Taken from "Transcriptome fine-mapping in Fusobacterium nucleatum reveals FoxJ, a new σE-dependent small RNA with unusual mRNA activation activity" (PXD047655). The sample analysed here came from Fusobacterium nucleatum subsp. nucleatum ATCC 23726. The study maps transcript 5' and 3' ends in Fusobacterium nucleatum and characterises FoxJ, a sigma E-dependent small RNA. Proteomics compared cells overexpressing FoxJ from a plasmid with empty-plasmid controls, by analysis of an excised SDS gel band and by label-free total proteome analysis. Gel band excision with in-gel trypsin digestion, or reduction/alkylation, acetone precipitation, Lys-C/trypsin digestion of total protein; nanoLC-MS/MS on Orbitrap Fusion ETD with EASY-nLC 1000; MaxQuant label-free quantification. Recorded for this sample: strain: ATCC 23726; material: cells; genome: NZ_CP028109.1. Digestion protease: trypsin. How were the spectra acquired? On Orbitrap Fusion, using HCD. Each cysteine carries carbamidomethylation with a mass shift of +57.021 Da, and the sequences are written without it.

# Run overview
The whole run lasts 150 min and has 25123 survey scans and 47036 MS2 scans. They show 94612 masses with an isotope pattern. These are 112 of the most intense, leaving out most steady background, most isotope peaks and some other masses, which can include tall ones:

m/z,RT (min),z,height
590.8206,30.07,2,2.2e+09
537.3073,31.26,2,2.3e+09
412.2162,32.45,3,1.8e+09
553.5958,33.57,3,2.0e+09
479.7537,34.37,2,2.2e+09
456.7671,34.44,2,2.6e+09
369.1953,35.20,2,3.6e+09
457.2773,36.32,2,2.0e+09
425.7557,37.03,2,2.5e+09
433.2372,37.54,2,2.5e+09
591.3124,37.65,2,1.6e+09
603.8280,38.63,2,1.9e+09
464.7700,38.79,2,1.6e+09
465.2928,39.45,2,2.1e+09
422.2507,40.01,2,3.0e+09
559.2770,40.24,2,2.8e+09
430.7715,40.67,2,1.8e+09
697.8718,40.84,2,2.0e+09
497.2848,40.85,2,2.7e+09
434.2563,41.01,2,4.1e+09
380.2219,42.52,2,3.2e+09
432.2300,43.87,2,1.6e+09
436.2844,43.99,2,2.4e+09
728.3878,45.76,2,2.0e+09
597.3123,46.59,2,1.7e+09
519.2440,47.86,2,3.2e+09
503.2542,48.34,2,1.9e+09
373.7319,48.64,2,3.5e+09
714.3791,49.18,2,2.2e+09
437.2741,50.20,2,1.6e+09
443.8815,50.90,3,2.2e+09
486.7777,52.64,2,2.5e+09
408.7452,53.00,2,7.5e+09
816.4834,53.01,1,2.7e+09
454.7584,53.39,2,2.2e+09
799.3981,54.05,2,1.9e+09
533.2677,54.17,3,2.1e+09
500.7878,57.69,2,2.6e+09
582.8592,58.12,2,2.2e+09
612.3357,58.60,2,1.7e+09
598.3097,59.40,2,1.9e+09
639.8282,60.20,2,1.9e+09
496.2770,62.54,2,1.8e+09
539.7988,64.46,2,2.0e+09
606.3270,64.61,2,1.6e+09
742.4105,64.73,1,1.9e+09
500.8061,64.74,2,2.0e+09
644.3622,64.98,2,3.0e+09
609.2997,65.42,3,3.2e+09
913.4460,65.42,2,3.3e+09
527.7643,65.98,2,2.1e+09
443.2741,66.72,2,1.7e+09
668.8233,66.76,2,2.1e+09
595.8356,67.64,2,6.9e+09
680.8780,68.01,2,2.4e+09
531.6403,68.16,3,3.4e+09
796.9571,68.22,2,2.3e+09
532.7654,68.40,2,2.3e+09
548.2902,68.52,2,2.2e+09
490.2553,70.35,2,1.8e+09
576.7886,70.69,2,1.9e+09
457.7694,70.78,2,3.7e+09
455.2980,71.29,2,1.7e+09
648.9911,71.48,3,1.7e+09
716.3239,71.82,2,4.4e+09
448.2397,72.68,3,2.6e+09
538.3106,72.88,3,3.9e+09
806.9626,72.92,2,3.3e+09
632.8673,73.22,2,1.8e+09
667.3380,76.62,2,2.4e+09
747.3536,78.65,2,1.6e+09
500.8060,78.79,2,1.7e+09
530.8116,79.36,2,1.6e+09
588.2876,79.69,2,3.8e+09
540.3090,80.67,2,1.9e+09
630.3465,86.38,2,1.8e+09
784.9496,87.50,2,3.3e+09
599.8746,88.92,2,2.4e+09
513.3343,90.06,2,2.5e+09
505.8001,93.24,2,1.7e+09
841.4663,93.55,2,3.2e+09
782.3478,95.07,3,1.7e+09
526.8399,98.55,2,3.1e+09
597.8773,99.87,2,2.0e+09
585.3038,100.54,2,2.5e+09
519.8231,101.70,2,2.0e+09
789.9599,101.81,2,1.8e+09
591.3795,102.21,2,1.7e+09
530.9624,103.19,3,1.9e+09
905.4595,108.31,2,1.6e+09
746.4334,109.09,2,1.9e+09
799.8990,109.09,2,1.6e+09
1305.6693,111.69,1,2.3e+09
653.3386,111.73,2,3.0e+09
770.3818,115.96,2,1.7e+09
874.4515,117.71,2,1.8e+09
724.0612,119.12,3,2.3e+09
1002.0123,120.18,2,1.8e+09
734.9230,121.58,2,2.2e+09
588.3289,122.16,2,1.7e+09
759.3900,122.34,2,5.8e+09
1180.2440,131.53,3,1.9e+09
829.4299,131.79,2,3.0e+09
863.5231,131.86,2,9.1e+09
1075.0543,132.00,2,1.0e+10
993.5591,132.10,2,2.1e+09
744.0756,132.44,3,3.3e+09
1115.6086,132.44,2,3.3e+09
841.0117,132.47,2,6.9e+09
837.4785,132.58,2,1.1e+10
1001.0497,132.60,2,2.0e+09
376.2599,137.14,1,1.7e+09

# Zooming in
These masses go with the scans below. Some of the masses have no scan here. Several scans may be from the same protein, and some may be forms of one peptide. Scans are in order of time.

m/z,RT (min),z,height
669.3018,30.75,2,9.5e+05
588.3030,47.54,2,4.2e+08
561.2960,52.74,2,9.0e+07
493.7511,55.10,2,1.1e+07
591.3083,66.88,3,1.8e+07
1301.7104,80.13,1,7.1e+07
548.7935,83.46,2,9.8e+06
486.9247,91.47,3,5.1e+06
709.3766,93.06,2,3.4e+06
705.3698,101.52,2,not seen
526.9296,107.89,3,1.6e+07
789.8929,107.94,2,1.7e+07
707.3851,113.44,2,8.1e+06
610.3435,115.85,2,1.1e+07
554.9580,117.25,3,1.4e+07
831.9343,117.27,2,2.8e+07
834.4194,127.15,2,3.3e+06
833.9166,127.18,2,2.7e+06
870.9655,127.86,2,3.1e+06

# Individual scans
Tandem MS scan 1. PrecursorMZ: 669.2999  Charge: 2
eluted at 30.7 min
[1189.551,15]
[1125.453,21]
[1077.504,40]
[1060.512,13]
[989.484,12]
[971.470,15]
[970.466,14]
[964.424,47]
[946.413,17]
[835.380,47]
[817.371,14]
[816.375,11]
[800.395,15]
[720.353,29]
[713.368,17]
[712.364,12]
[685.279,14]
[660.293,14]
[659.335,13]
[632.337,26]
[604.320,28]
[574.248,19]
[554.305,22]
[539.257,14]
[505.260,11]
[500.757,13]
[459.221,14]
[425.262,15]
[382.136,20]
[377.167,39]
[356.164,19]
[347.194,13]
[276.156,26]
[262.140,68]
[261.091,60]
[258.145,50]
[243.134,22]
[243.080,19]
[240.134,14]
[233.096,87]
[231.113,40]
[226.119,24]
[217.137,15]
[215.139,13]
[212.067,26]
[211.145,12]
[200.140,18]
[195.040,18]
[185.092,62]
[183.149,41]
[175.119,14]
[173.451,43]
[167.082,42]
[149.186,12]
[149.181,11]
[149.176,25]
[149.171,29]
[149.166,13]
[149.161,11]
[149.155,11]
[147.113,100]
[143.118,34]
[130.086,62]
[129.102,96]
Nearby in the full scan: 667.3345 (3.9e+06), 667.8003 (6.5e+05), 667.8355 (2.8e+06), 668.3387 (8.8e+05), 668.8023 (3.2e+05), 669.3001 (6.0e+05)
Best hit: EMLEDTNKN[Deamidated]DK
Certainty: 99%
Fragment annotation: y1 (147.113), y1-H2O (129.102), a2 (233.096), y2 (262.140), y1-NH3 (130.086), b2 (261.091), y7 (835.380), y8 (964.424), y9 (1077.504), y3 (377.167), y6 (720.353), b3-H2O (356.164), b2-H2O (243.080), y8-H2O (946.413), int. DTNK (459.221), y7-H2O (817.371), parent-H2O(2+) (660.293), y9(2+) (539.257), y4 (505.260)

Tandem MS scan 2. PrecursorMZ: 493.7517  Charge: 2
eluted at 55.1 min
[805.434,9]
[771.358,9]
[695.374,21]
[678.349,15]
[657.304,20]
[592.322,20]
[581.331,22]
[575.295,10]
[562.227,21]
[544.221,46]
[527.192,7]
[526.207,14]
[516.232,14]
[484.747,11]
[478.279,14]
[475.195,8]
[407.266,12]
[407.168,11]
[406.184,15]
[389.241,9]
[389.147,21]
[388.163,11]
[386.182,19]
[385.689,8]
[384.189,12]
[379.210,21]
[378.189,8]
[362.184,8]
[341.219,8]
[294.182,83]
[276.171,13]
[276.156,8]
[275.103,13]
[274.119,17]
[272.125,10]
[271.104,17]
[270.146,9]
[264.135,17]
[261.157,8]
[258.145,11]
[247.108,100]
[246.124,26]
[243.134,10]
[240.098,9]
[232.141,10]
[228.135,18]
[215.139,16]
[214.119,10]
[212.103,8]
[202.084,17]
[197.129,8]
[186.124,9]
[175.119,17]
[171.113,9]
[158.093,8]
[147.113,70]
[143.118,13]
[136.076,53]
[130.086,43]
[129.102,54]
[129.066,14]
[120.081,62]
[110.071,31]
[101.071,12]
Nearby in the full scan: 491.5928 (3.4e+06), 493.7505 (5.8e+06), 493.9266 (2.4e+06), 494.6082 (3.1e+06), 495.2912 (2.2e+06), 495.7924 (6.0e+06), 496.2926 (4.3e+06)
Best hit: QYNSSIFK
Certainty: 99%
Fragment annotation: y2 (294.182), y1 (147.113), imm. F (120.081), y1-H2O (129.102), imm. Y (136.076), y1-NH3 (130.086), y5 (581.331), b3-NH3 (389.147), b5-H2O (562.227), y6 (695.374), a2 (264.135), b2-H2O (274.119), int. NS (202.084), y6-NH3 (678.349), b2-NH3 (275.103), y2-H2O (276.171), a1 (101.071), y3 (407.266), b3-H2O (388.163), parent-H2O(2+) (484.747), b4-H2O (475.195)
Another precursor seems to contribute: QTGHHLNVNVFGR, charge 3, m/z 493.59; its peaks: y1 (175.119), y2 (232.141), y3 (379.210), y4 (478.279), y5 (592.322), y7 (805.434)

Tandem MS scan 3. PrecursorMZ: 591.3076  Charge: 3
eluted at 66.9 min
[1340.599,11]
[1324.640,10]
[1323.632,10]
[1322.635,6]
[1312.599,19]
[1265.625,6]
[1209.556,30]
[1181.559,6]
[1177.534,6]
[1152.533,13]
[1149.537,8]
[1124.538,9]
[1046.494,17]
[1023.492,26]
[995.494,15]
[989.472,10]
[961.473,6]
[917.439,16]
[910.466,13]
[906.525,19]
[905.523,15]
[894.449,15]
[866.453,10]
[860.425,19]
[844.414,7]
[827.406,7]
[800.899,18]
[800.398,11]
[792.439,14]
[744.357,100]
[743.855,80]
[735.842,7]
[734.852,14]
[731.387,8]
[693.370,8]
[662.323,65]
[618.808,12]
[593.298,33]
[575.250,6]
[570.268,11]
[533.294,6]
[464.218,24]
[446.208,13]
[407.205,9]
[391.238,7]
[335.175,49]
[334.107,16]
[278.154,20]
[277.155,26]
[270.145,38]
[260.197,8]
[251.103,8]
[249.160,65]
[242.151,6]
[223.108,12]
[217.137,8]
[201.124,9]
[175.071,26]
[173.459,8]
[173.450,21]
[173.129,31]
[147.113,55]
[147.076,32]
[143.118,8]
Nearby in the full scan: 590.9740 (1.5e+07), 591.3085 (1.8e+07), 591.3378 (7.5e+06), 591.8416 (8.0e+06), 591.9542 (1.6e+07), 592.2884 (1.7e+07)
Best hit: unknown

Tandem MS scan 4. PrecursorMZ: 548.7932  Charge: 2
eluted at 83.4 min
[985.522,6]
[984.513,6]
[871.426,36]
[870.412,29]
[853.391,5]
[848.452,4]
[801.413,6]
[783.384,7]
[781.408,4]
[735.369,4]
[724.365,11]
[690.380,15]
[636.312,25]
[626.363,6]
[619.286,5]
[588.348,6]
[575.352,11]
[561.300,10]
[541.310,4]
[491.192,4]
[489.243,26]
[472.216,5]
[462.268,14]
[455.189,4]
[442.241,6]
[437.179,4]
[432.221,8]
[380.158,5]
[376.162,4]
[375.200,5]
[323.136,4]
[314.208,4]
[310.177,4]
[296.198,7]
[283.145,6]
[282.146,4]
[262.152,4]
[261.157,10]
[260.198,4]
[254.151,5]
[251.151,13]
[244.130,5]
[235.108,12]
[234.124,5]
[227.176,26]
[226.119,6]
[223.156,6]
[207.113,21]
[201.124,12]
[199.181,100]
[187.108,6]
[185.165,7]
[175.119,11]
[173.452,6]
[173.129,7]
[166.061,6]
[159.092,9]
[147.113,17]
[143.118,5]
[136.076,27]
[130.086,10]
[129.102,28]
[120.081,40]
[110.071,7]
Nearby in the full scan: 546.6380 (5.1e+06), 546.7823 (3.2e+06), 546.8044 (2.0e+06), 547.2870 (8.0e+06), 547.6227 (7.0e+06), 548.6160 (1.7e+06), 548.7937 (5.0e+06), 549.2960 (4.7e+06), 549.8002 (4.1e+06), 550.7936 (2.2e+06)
Best hit: LISFFGGNNK
Certainty: 85%
Next best: IISFFGGNNK [15%]
These differ only by I and L, which have the same mass.
Fragment annotation (best match): a2 (199.181), imm. F (120.081), y8 (870.412), y1-H2O (129.102), y5 (489.243), b2 (227.176), y6 (636.312), int. SF-CO (207.113), y1 (147.113), int. IS (201.124), int. SF (235.108), y1-NH3 (130.086), y2 (261.157), y4 (432.221), int. IS-CO (173.129), b3-H2O (296.198), y7 (783.384), y6-NH3 (619.286), y2-NH3 (244.130), y5-NH3 (472.216), y3 (375.200), y8-NH3 (853.391), b3 (314.208), int. FGGN (376.162)

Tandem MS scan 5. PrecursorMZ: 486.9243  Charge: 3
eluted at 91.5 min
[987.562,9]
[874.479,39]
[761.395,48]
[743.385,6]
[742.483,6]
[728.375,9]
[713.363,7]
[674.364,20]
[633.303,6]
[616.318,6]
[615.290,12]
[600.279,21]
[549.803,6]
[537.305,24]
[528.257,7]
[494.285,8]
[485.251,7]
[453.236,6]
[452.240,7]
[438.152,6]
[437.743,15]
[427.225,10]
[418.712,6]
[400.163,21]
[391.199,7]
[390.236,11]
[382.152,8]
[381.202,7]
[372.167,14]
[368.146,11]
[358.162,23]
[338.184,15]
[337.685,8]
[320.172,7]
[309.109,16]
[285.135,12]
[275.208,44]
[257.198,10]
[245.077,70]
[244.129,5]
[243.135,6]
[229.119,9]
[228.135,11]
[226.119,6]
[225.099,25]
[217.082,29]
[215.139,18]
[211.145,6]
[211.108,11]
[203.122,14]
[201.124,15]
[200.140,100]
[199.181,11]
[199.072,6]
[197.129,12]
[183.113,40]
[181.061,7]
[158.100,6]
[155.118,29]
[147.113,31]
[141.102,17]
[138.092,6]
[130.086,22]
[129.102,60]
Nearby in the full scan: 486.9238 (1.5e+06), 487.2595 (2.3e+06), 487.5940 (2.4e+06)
Best hit: NLDEILSHFDKK
Certainty: 99%
Fragment annotation: a2 (200.140), y1-H2O (129.102), y6 (761.395), y2 (275.208), y7 (874.479), y1 (147.113), y4 (537.305), int. LDE (358.162), y1-NH3 (130.086), int. HFD (400.163), y5 (674.364), y7(2+) (437.743), int. LSH (338.184), int. SHF (372.167), b2 (228.135), y3 (390.236), b2-NH3 (211.108), y2-H2O (257.198), y8 (987.562), y5(2+) (337.685), y8(2+) (494.285), y6(2+) (381.202), int. HFDK (528.257), int. LSH-H2O (320.172), int. LSHF (485.251), int. FDK (391.199), y6-H2O (743.385), y9-H2O(2+) (549.803), y10(2+) (616.318)

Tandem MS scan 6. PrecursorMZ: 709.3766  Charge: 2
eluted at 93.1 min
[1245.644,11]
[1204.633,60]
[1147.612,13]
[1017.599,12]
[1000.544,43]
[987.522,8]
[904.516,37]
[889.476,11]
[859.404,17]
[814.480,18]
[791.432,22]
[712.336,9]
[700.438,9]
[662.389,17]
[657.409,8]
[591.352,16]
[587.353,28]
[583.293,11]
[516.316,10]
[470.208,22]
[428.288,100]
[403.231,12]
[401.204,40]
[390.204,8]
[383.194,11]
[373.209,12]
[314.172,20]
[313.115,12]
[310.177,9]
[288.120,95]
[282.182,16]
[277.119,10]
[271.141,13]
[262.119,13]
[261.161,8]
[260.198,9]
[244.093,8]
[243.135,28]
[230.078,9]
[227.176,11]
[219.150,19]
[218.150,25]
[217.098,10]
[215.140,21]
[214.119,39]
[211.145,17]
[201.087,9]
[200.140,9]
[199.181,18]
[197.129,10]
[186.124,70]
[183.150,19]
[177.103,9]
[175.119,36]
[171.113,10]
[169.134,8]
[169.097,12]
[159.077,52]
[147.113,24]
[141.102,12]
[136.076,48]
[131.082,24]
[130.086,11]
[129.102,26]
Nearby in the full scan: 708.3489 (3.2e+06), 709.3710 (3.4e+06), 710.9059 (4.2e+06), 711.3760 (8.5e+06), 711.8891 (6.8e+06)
Best hit: NVGFGENIAILDR
Certainty: 99%
Fragment annotation: a2 (186.124), y11 (1204.633), y9 (1000.544), b2 (214.119), y1 (175.119), y5 (587.353), y7 (814.480), y10 (1147.612), int. GFG (262.119), b3 (271.141), y3 (403.231), y4 (516.316), y6 (700.438)

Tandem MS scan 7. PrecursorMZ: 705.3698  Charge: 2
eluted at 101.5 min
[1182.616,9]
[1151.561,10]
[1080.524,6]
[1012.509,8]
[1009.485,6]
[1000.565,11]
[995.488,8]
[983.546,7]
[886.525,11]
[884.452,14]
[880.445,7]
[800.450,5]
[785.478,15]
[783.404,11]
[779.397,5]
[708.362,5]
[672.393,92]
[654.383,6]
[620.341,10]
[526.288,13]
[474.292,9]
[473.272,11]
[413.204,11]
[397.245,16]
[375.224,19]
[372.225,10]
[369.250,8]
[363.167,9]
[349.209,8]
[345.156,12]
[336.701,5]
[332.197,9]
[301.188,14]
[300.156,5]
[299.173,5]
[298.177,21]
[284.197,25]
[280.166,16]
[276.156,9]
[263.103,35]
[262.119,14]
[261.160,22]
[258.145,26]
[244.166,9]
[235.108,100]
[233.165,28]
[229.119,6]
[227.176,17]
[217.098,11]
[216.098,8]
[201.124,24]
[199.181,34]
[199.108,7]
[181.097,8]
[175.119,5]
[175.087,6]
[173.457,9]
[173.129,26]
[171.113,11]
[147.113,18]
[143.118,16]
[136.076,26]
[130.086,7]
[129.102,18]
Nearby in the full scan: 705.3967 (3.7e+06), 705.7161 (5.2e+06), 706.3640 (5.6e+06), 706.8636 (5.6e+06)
Best hit: DFFNTLPTVVEK
Certainty: 99%
Fragment annotation: a2 (235.108), y6 (672.393), b2 (263.103), y2-H2O (258.145), int. PTV (298.177), y3 (375.224), y1-H2O (129.102), y1 (147.113), int. PTV-H2O (280.166), int. PTVV (397.245), y7 (785.478), int. PTVVE (526.288), int. FNT-H2O (345.156), y9 (1000.565), y8 (886.525), int. FNT (363.167), y2 (276.156), y4 (474.292), y1-NH3 (130.086), y9-NH3 (983.546), y6-H2O (654.383), y6(2+) (336.701)

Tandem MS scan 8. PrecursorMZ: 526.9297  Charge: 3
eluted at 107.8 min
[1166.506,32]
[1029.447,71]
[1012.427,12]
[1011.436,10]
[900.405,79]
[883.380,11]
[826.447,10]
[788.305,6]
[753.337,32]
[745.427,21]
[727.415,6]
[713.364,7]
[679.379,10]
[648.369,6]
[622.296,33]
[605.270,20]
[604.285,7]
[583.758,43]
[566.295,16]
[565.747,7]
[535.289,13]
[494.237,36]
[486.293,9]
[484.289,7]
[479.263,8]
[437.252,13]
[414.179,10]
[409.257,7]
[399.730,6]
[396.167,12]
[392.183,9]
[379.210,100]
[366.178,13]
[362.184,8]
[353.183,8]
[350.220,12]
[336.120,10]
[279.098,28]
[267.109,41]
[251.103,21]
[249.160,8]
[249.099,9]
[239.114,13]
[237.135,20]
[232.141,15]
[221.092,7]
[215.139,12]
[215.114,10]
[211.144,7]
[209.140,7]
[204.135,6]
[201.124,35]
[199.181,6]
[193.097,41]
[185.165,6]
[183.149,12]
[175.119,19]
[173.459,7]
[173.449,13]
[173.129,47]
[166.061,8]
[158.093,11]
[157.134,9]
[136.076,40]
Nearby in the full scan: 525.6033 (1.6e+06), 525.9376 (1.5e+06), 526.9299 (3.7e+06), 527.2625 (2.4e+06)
Best hit: LSLVHEFMQDFGR
Certainty: 99%
Fragment annotation: y3 (379.210), y7 (900.405), y8 (1029.447), a2 (173.129), y9(2+) (583.758), int. HE (267.109), y4 (494.237), b2 (201.124), y5 (622.296), y9 (1166.506), y6 (753.337), y5-NH3 (605.270), int. VH (237.135), y1 (175.119), y2 (232.141), int. SLVH (437.252), int. VHE (366.178), int. HE-CO (239.114), int. LVH (350.220), y8-NH3 (1012.427), int. HEF-H2O (396.167), y1-NH3 (158.093), y7-NH3 (883.380), b6 (679.379), int. HEF (414.179), y8-H2O (1011.436), b7 (826.447), y2-NH3 (215.114), int. HE-H2O (249.099), y3-NH3 (362.184), int. LVHE (479.263), int. VH-CO (209.140), y5-H2O (604.285)

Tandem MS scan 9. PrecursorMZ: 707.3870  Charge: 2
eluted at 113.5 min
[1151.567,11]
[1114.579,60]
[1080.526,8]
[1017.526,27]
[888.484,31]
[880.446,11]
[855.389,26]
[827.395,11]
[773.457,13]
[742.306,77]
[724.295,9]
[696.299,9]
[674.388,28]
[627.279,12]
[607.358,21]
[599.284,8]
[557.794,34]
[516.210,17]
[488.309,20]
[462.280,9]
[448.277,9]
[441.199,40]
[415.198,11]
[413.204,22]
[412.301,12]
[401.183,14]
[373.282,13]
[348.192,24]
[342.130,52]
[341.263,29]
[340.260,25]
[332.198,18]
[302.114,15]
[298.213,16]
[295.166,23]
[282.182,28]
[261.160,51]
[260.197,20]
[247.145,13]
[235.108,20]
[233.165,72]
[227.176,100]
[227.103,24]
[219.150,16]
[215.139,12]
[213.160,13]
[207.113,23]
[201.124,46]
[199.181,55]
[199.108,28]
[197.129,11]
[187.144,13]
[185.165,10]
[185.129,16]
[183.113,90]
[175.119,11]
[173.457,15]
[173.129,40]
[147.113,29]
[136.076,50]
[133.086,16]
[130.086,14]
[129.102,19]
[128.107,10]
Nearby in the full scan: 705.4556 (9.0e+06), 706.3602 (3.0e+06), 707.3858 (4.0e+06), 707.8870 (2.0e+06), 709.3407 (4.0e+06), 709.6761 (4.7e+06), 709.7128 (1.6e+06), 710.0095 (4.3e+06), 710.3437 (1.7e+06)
Best hit: VTVPEDVWDIIK
Certainty: 99%
Fragment annotation: b2-H2O (183.113), int. PEDVWD (742.306), y9 (1114.579), int. PED (342.130), b2 (201.124), a2 (173.129), int. VPED (441.199), y9(2+) (557.794), y7 (888.484), y1 (147.113), b3-H2O (282.182), y5 (674.388), y8 (1017.526), y2 (260.197), y4 (488.309), y1-H2O (129.102), int. DVWD (516.210), int. DVW (401.183), y1-NH3 (130.086), y3 (373.282), y6 (773.457), int. PEDVW (627.279), int. WDI (415.198)

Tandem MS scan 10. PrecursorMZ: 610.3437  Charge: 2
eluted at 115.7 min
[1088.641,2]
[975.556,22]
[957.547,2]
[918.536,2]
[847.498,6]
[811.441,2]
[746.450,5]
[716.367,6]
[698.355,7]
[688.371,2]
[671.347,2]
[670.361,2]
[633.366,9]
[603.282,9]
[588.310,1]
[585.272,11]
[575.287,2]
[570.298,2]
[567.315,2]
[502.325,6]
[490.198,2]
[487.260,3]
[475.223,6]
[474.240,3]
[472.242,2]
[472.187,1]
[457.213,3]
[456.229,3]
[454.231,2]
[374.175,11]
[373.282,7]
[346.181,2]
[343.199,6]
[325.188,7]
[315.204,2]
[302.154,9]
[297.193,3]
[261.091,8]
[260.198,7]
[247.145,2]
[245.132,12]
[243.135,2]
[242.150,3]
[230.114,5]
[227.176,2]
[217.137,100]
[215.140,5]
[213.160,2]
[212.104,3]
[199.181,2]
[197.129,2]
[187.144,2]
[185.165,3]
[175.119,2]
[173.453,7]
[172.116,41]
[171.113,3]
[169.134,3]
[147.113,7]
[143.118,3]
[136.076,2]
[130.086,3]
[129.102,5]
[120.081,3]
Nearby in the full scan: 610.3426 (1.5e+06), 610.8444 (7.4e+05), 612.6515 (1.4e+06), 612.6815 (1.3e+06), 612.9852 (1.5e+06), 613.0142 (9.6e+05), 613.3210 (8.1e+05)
Best hit: MIGATIMEILK
Certainty: 99%
Fragment annotation: a2 (217.137), y9 (975.556), b2 (245.132), int. IME (374.175), b3 (302.154), y5 (633.366), int. ME (261.091), y2 (260.198), y3 (373.282), y1 (147.113), y4 (502.325), int. IGAT (343.199), int. TIME (475.223), y7 (847.498), y1-H2O (129.102), y6 (746.450), int. TI (215.140), int. GAT (230.114), b5-H2O (456.229), int. IG-CO (143.118), y1-NH3 (130.086), int. GAT-H2O (212.104), int. IG (171.113), b5 (474.240), int. IMEI (487.260), int. IGA (242.150), int. TI-CO (187.144), y10 (1088.641), int. IL-CO (199.181), int. TI-H2O (197.129), int. EI (243.135), y8 (918.536), y9-H2O (957.547), int. TIM (346.181), int. IL (227.176)

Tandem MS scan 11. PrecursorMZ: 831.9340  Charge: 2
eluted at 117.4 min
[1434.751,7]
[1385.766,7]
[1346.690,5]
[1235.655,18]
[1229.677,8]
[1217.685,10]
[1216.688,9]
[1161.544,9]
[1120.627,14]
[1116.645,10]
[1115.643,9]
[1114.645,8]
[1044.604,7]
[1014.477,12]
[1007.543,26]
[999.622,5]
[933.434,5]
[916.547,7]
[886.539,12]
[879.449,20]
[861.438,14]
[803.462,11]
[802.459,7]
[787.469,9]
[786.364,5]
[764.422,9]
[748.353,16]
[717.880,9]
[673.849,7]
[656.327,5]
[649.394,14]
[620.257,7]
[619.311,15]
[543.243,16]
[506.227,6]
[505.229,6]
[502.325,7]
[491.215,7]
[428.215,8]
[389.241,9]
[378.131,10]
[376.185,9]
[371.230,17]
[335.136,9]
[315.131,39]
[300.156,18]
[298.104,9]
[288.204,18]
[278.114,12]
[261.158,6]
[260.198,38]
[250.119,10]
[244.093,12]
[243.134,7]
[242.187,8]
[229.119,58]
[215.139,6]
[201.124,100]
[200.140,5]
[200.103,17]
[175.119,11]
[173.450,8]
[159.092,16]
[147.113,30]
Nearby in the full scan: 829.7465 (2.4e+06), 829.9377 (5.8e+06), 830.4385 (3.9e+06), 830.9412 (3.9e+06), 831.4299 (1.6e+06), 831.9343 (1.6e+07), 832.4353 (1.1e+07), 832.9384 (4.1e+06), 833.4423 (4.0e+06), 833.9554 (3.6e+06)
Best hit: DIAQDIKDDFLELK
Certainty: 99%
Fragment annotation: a2 (201.124), b2 (229.119), int. AQD (315.131), y2 (260.198), y1 (147.113), y8 (1007.543), y7 (879.449), b3 (300.156), y10 (1235.655), int. AQ (200.103), y3-H2O (371.230), b5 (543.243), y9 (1120.627), y7-H2O (861.438), y5 (649.394), int. QD (244.093), b9 (1014.477), int. DDF (378.131), y12(2+) (717.880), b10 (1161.544), y6 (764.422), y3 (389.241), int. DFL (376.185), b4 (428.215), y2-H2O (242.187), int. DDFL (491.215), int. LE (243.134), y4 (502.325), y12 (1434.751), y11-NH3(2+) (673.849), int. FL (261.158), int. KDDF (506.227), int. DFLE (505.229), int. LE-CO (215.139), b6 (656.327), y11-NH3 (1346.690)

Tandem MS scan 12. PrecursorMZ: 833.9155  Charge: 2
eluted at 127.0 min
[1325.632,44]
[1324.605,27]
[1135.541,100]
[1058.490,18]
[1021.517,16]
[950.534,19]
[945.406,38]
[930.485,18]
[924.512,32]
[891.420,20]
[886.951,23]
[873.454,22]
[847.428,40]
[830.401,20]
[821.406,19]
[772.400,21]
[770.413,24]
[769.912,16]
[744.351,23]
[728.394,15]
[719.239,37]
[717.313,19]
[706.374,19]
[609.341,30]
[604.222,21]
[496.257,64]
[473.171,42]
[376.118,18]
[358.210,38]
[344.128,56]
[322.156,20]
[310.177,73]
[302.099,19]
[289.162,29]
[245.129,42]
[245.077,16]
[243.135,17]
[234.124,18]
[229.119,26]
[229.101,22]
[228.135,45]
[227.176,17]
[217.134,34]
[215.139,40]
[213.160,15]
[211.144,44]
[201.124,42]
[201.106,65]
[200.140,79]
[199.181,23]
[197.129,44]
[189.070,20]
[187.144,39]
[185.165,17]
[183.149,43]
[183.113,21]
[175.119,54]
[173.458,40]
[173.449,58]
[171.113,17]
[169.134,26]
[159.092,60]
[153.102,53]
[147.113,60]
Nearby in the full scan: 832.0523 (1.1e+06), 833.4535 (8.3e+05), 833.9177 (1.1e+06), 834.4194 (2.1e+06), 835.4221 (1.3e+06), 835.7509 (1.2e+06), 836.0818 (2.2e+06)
Best hit: IPMDEMDLLLWYK
Certainty: 99%
Fragment annotation: y2 (310.177), y3 (496.257), imm. W (159.092), y1 (147.113), int. PMD (344.128), b2 (211.144), a2 (183.149), int. PMDE (473.171), b8 (945.406), int. PMDEMD (719.239), y4 (609.341), y7 (950.534), int. MDE (376.118), b9 (1058.490)

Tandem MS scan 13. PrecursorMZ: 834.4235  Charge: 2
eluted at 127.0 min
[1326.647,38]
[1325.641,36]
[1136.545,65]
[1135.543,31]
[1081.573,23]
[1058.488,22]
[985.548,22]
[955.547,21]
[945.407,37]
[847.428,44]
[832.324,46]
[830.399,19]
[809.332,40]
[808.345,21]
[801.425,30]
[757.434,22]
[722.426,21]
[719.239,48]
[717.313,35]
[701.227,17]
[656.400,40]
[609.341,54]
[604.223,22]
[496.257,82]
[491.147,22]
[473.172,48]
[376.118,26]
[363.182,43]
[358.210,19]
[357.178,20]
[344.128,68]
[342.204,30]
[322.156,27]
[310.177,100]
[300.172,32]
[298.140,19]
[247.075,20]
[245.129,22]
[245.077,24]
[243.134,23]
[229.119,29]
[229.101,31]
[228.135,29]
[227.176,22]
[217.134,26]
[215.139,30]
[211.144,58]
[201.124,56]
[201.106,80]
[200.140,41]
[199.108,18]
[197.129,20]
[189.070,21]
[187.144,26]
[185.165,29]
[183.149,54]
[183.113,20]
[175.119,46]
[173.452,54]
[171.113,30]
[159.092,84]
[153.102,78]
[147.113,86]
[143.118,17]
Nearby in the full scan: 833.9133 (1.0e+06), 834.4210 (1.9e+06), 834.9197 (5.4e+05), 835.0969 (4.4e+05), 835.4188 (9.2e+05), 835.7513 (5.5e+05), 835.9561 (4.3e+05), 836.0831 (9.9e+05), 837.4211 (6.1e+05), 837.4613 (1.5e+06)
Best hit: IPMDEMDLLLWYK picked at isotope +1
Certainty: 90%
Fragment annotation: y2 (310.177), y1 (147.113), imm. W (159.092), y3 (496.257), int. PMD (344.128), b2 (211.144), y4 (609.341), a2 (183.149), int. PMDEMD (719.239), int. PMDE (473.172), b7 (832.324), y10 iso1 (1326.647), b8 (945.407), y10 (1325.641), int. DLL (342.204), int. MDE (376.118), y8 (1081.573), b9 (1058.488), int. DEMD (491.147), y5 (722.426)

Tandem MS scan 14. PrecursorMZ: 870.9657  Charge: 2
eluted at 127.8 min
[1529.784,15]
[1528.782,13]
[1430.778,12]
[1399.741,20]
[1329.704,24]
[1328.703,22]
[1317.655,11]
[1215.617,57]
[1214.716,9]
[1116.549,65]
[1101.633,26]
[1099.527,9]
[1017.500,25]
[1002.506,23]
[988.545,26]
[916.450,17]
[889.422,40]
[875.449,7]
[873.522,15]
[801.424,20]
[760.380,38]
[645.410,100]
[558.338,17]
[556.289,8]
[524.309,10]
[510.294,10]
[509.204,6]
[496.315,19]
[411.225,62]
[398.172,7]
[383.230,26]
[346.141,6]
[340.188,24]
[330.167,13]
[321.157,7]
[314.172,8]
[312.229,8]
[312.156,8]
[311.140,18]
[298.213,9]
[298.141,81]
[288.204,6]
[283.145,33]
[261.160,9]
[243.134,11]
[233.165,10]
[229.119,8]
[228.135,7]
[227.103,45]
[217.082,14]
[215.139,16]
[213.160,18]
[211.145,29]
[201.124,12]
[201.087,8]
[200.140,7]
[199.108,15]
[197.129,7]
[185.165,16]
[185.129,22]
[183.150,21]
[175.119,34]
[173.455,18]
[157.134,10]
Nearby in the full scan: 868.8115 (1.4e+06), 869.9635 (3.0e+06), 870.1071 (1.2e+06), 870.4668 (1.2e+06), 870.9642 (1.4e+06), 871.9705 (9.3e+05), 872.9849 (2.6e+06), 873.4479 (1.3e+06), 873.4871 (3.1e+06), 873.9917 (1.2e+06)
Best hit: YFSEIIDIDPIFIR
Certainty: 99%
Fragment annotation: y5 (645.410), y1 (175.119), a2 (283.145), y9 (1101.633), y8 (988.545), b2 (311.140), y7 (873.522), int. SEI (330.167), y10 (1214.716), int. SEI-H2O (312.156), b3 (398.172), b4-H2O (509.204), y2 (288.204)
Another precursor seems to contribute: LPEALVNIEGFAFYR, charge 2, m/z 869.96; its peaks: b2 (211.145), b3 (340.188), b4 (411.225), b5 (524.309), y4 (556.289), y6 (760.380), y7 (889.422), y8 (1002.506), y9 (1116.549), y10 (1215.617), y11 (1328.703), y12 (1399.741), y13 (1528.782)

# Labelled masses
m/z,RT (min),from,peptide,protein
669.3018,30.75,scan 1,EMLEDTNKN[Deamidated]DK,Chromosomal replication initiator DnaA (D5RE74)
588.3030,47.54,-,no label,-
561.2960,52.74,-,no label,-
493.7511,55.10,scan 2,QYNSSIFK,Uncharacterized protein (D5RBD3)
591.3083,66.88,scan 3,no label,-
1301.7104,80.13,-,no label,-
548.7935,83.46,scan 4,LISFFGGNNK,Uncharacterized protein (D5RBD3)
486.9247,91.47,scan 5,NLDEILSHFDKK,Chromosomal replication initiator DnaA (D5RE74)
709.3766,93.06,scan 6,NVGFGENIAILDR,ogg
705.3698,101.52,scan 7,DFFNTLPTVVEK,ogg
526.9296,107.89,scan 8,LSLVHEFMQDFGR,Uncharacterized protein (D5RBD3)
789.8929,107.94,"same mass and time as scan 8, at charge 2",LSLVHEFMQDFGR,Uncharacterized protein (D5RBD3)
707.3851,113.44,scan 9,VTVPEDVWDIIK,Uncharacterized protein (D5RAA7)
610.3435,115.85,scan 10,MIGATIMEILK,Chromosomal replication initiator DnaA (D5RE74)
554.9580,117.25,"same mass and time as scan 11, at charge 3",DIAQDIKDDFLELK,Uncharacterized protein (D5RBD3)
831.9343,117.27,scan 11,DIAQDIKDDFLELK,Uncharacterized protein (D5RBD3)
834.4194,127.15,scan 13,IPMDEMDLLLWYK picked at isotope +1,ogg
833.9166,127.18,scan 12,IPMDEMDLLLWYK,ogg
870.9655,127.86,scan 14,YFSEIIDIDPIFIR,Uncharacterized protein (D5RAA7)

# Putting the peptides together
- Scans 1, 5 and 10: 3 peptides of Chromosomal replication initiator DnaA (HMPREF0397_1509, D5RE74). These scans cover residues 562-573, 612-622 and 627-637 of its 637 residues.
- Scans 2, 4, 8 and 11: 4 peptides of Uncharacterized protein (HMPREF0397_0518, D5RBD3). These scans cover residues 64-73 and 77-111 of its 195 residues.
- Scans 6, 7, 12 and 13: 3 peptides of 8-oxoguanine DNA glycosylase/AP lyase (ogg, D5RAM9). These scans cover residues 113-124, 146-158 and 198-210 of its 217 residues.
- Scans 9 and 14: 2 peptides of Uncharacterized protein (HMPREF0397_0142, D5RAA7). These scans cover residues 6-17 and 130-143 of its 280 residues.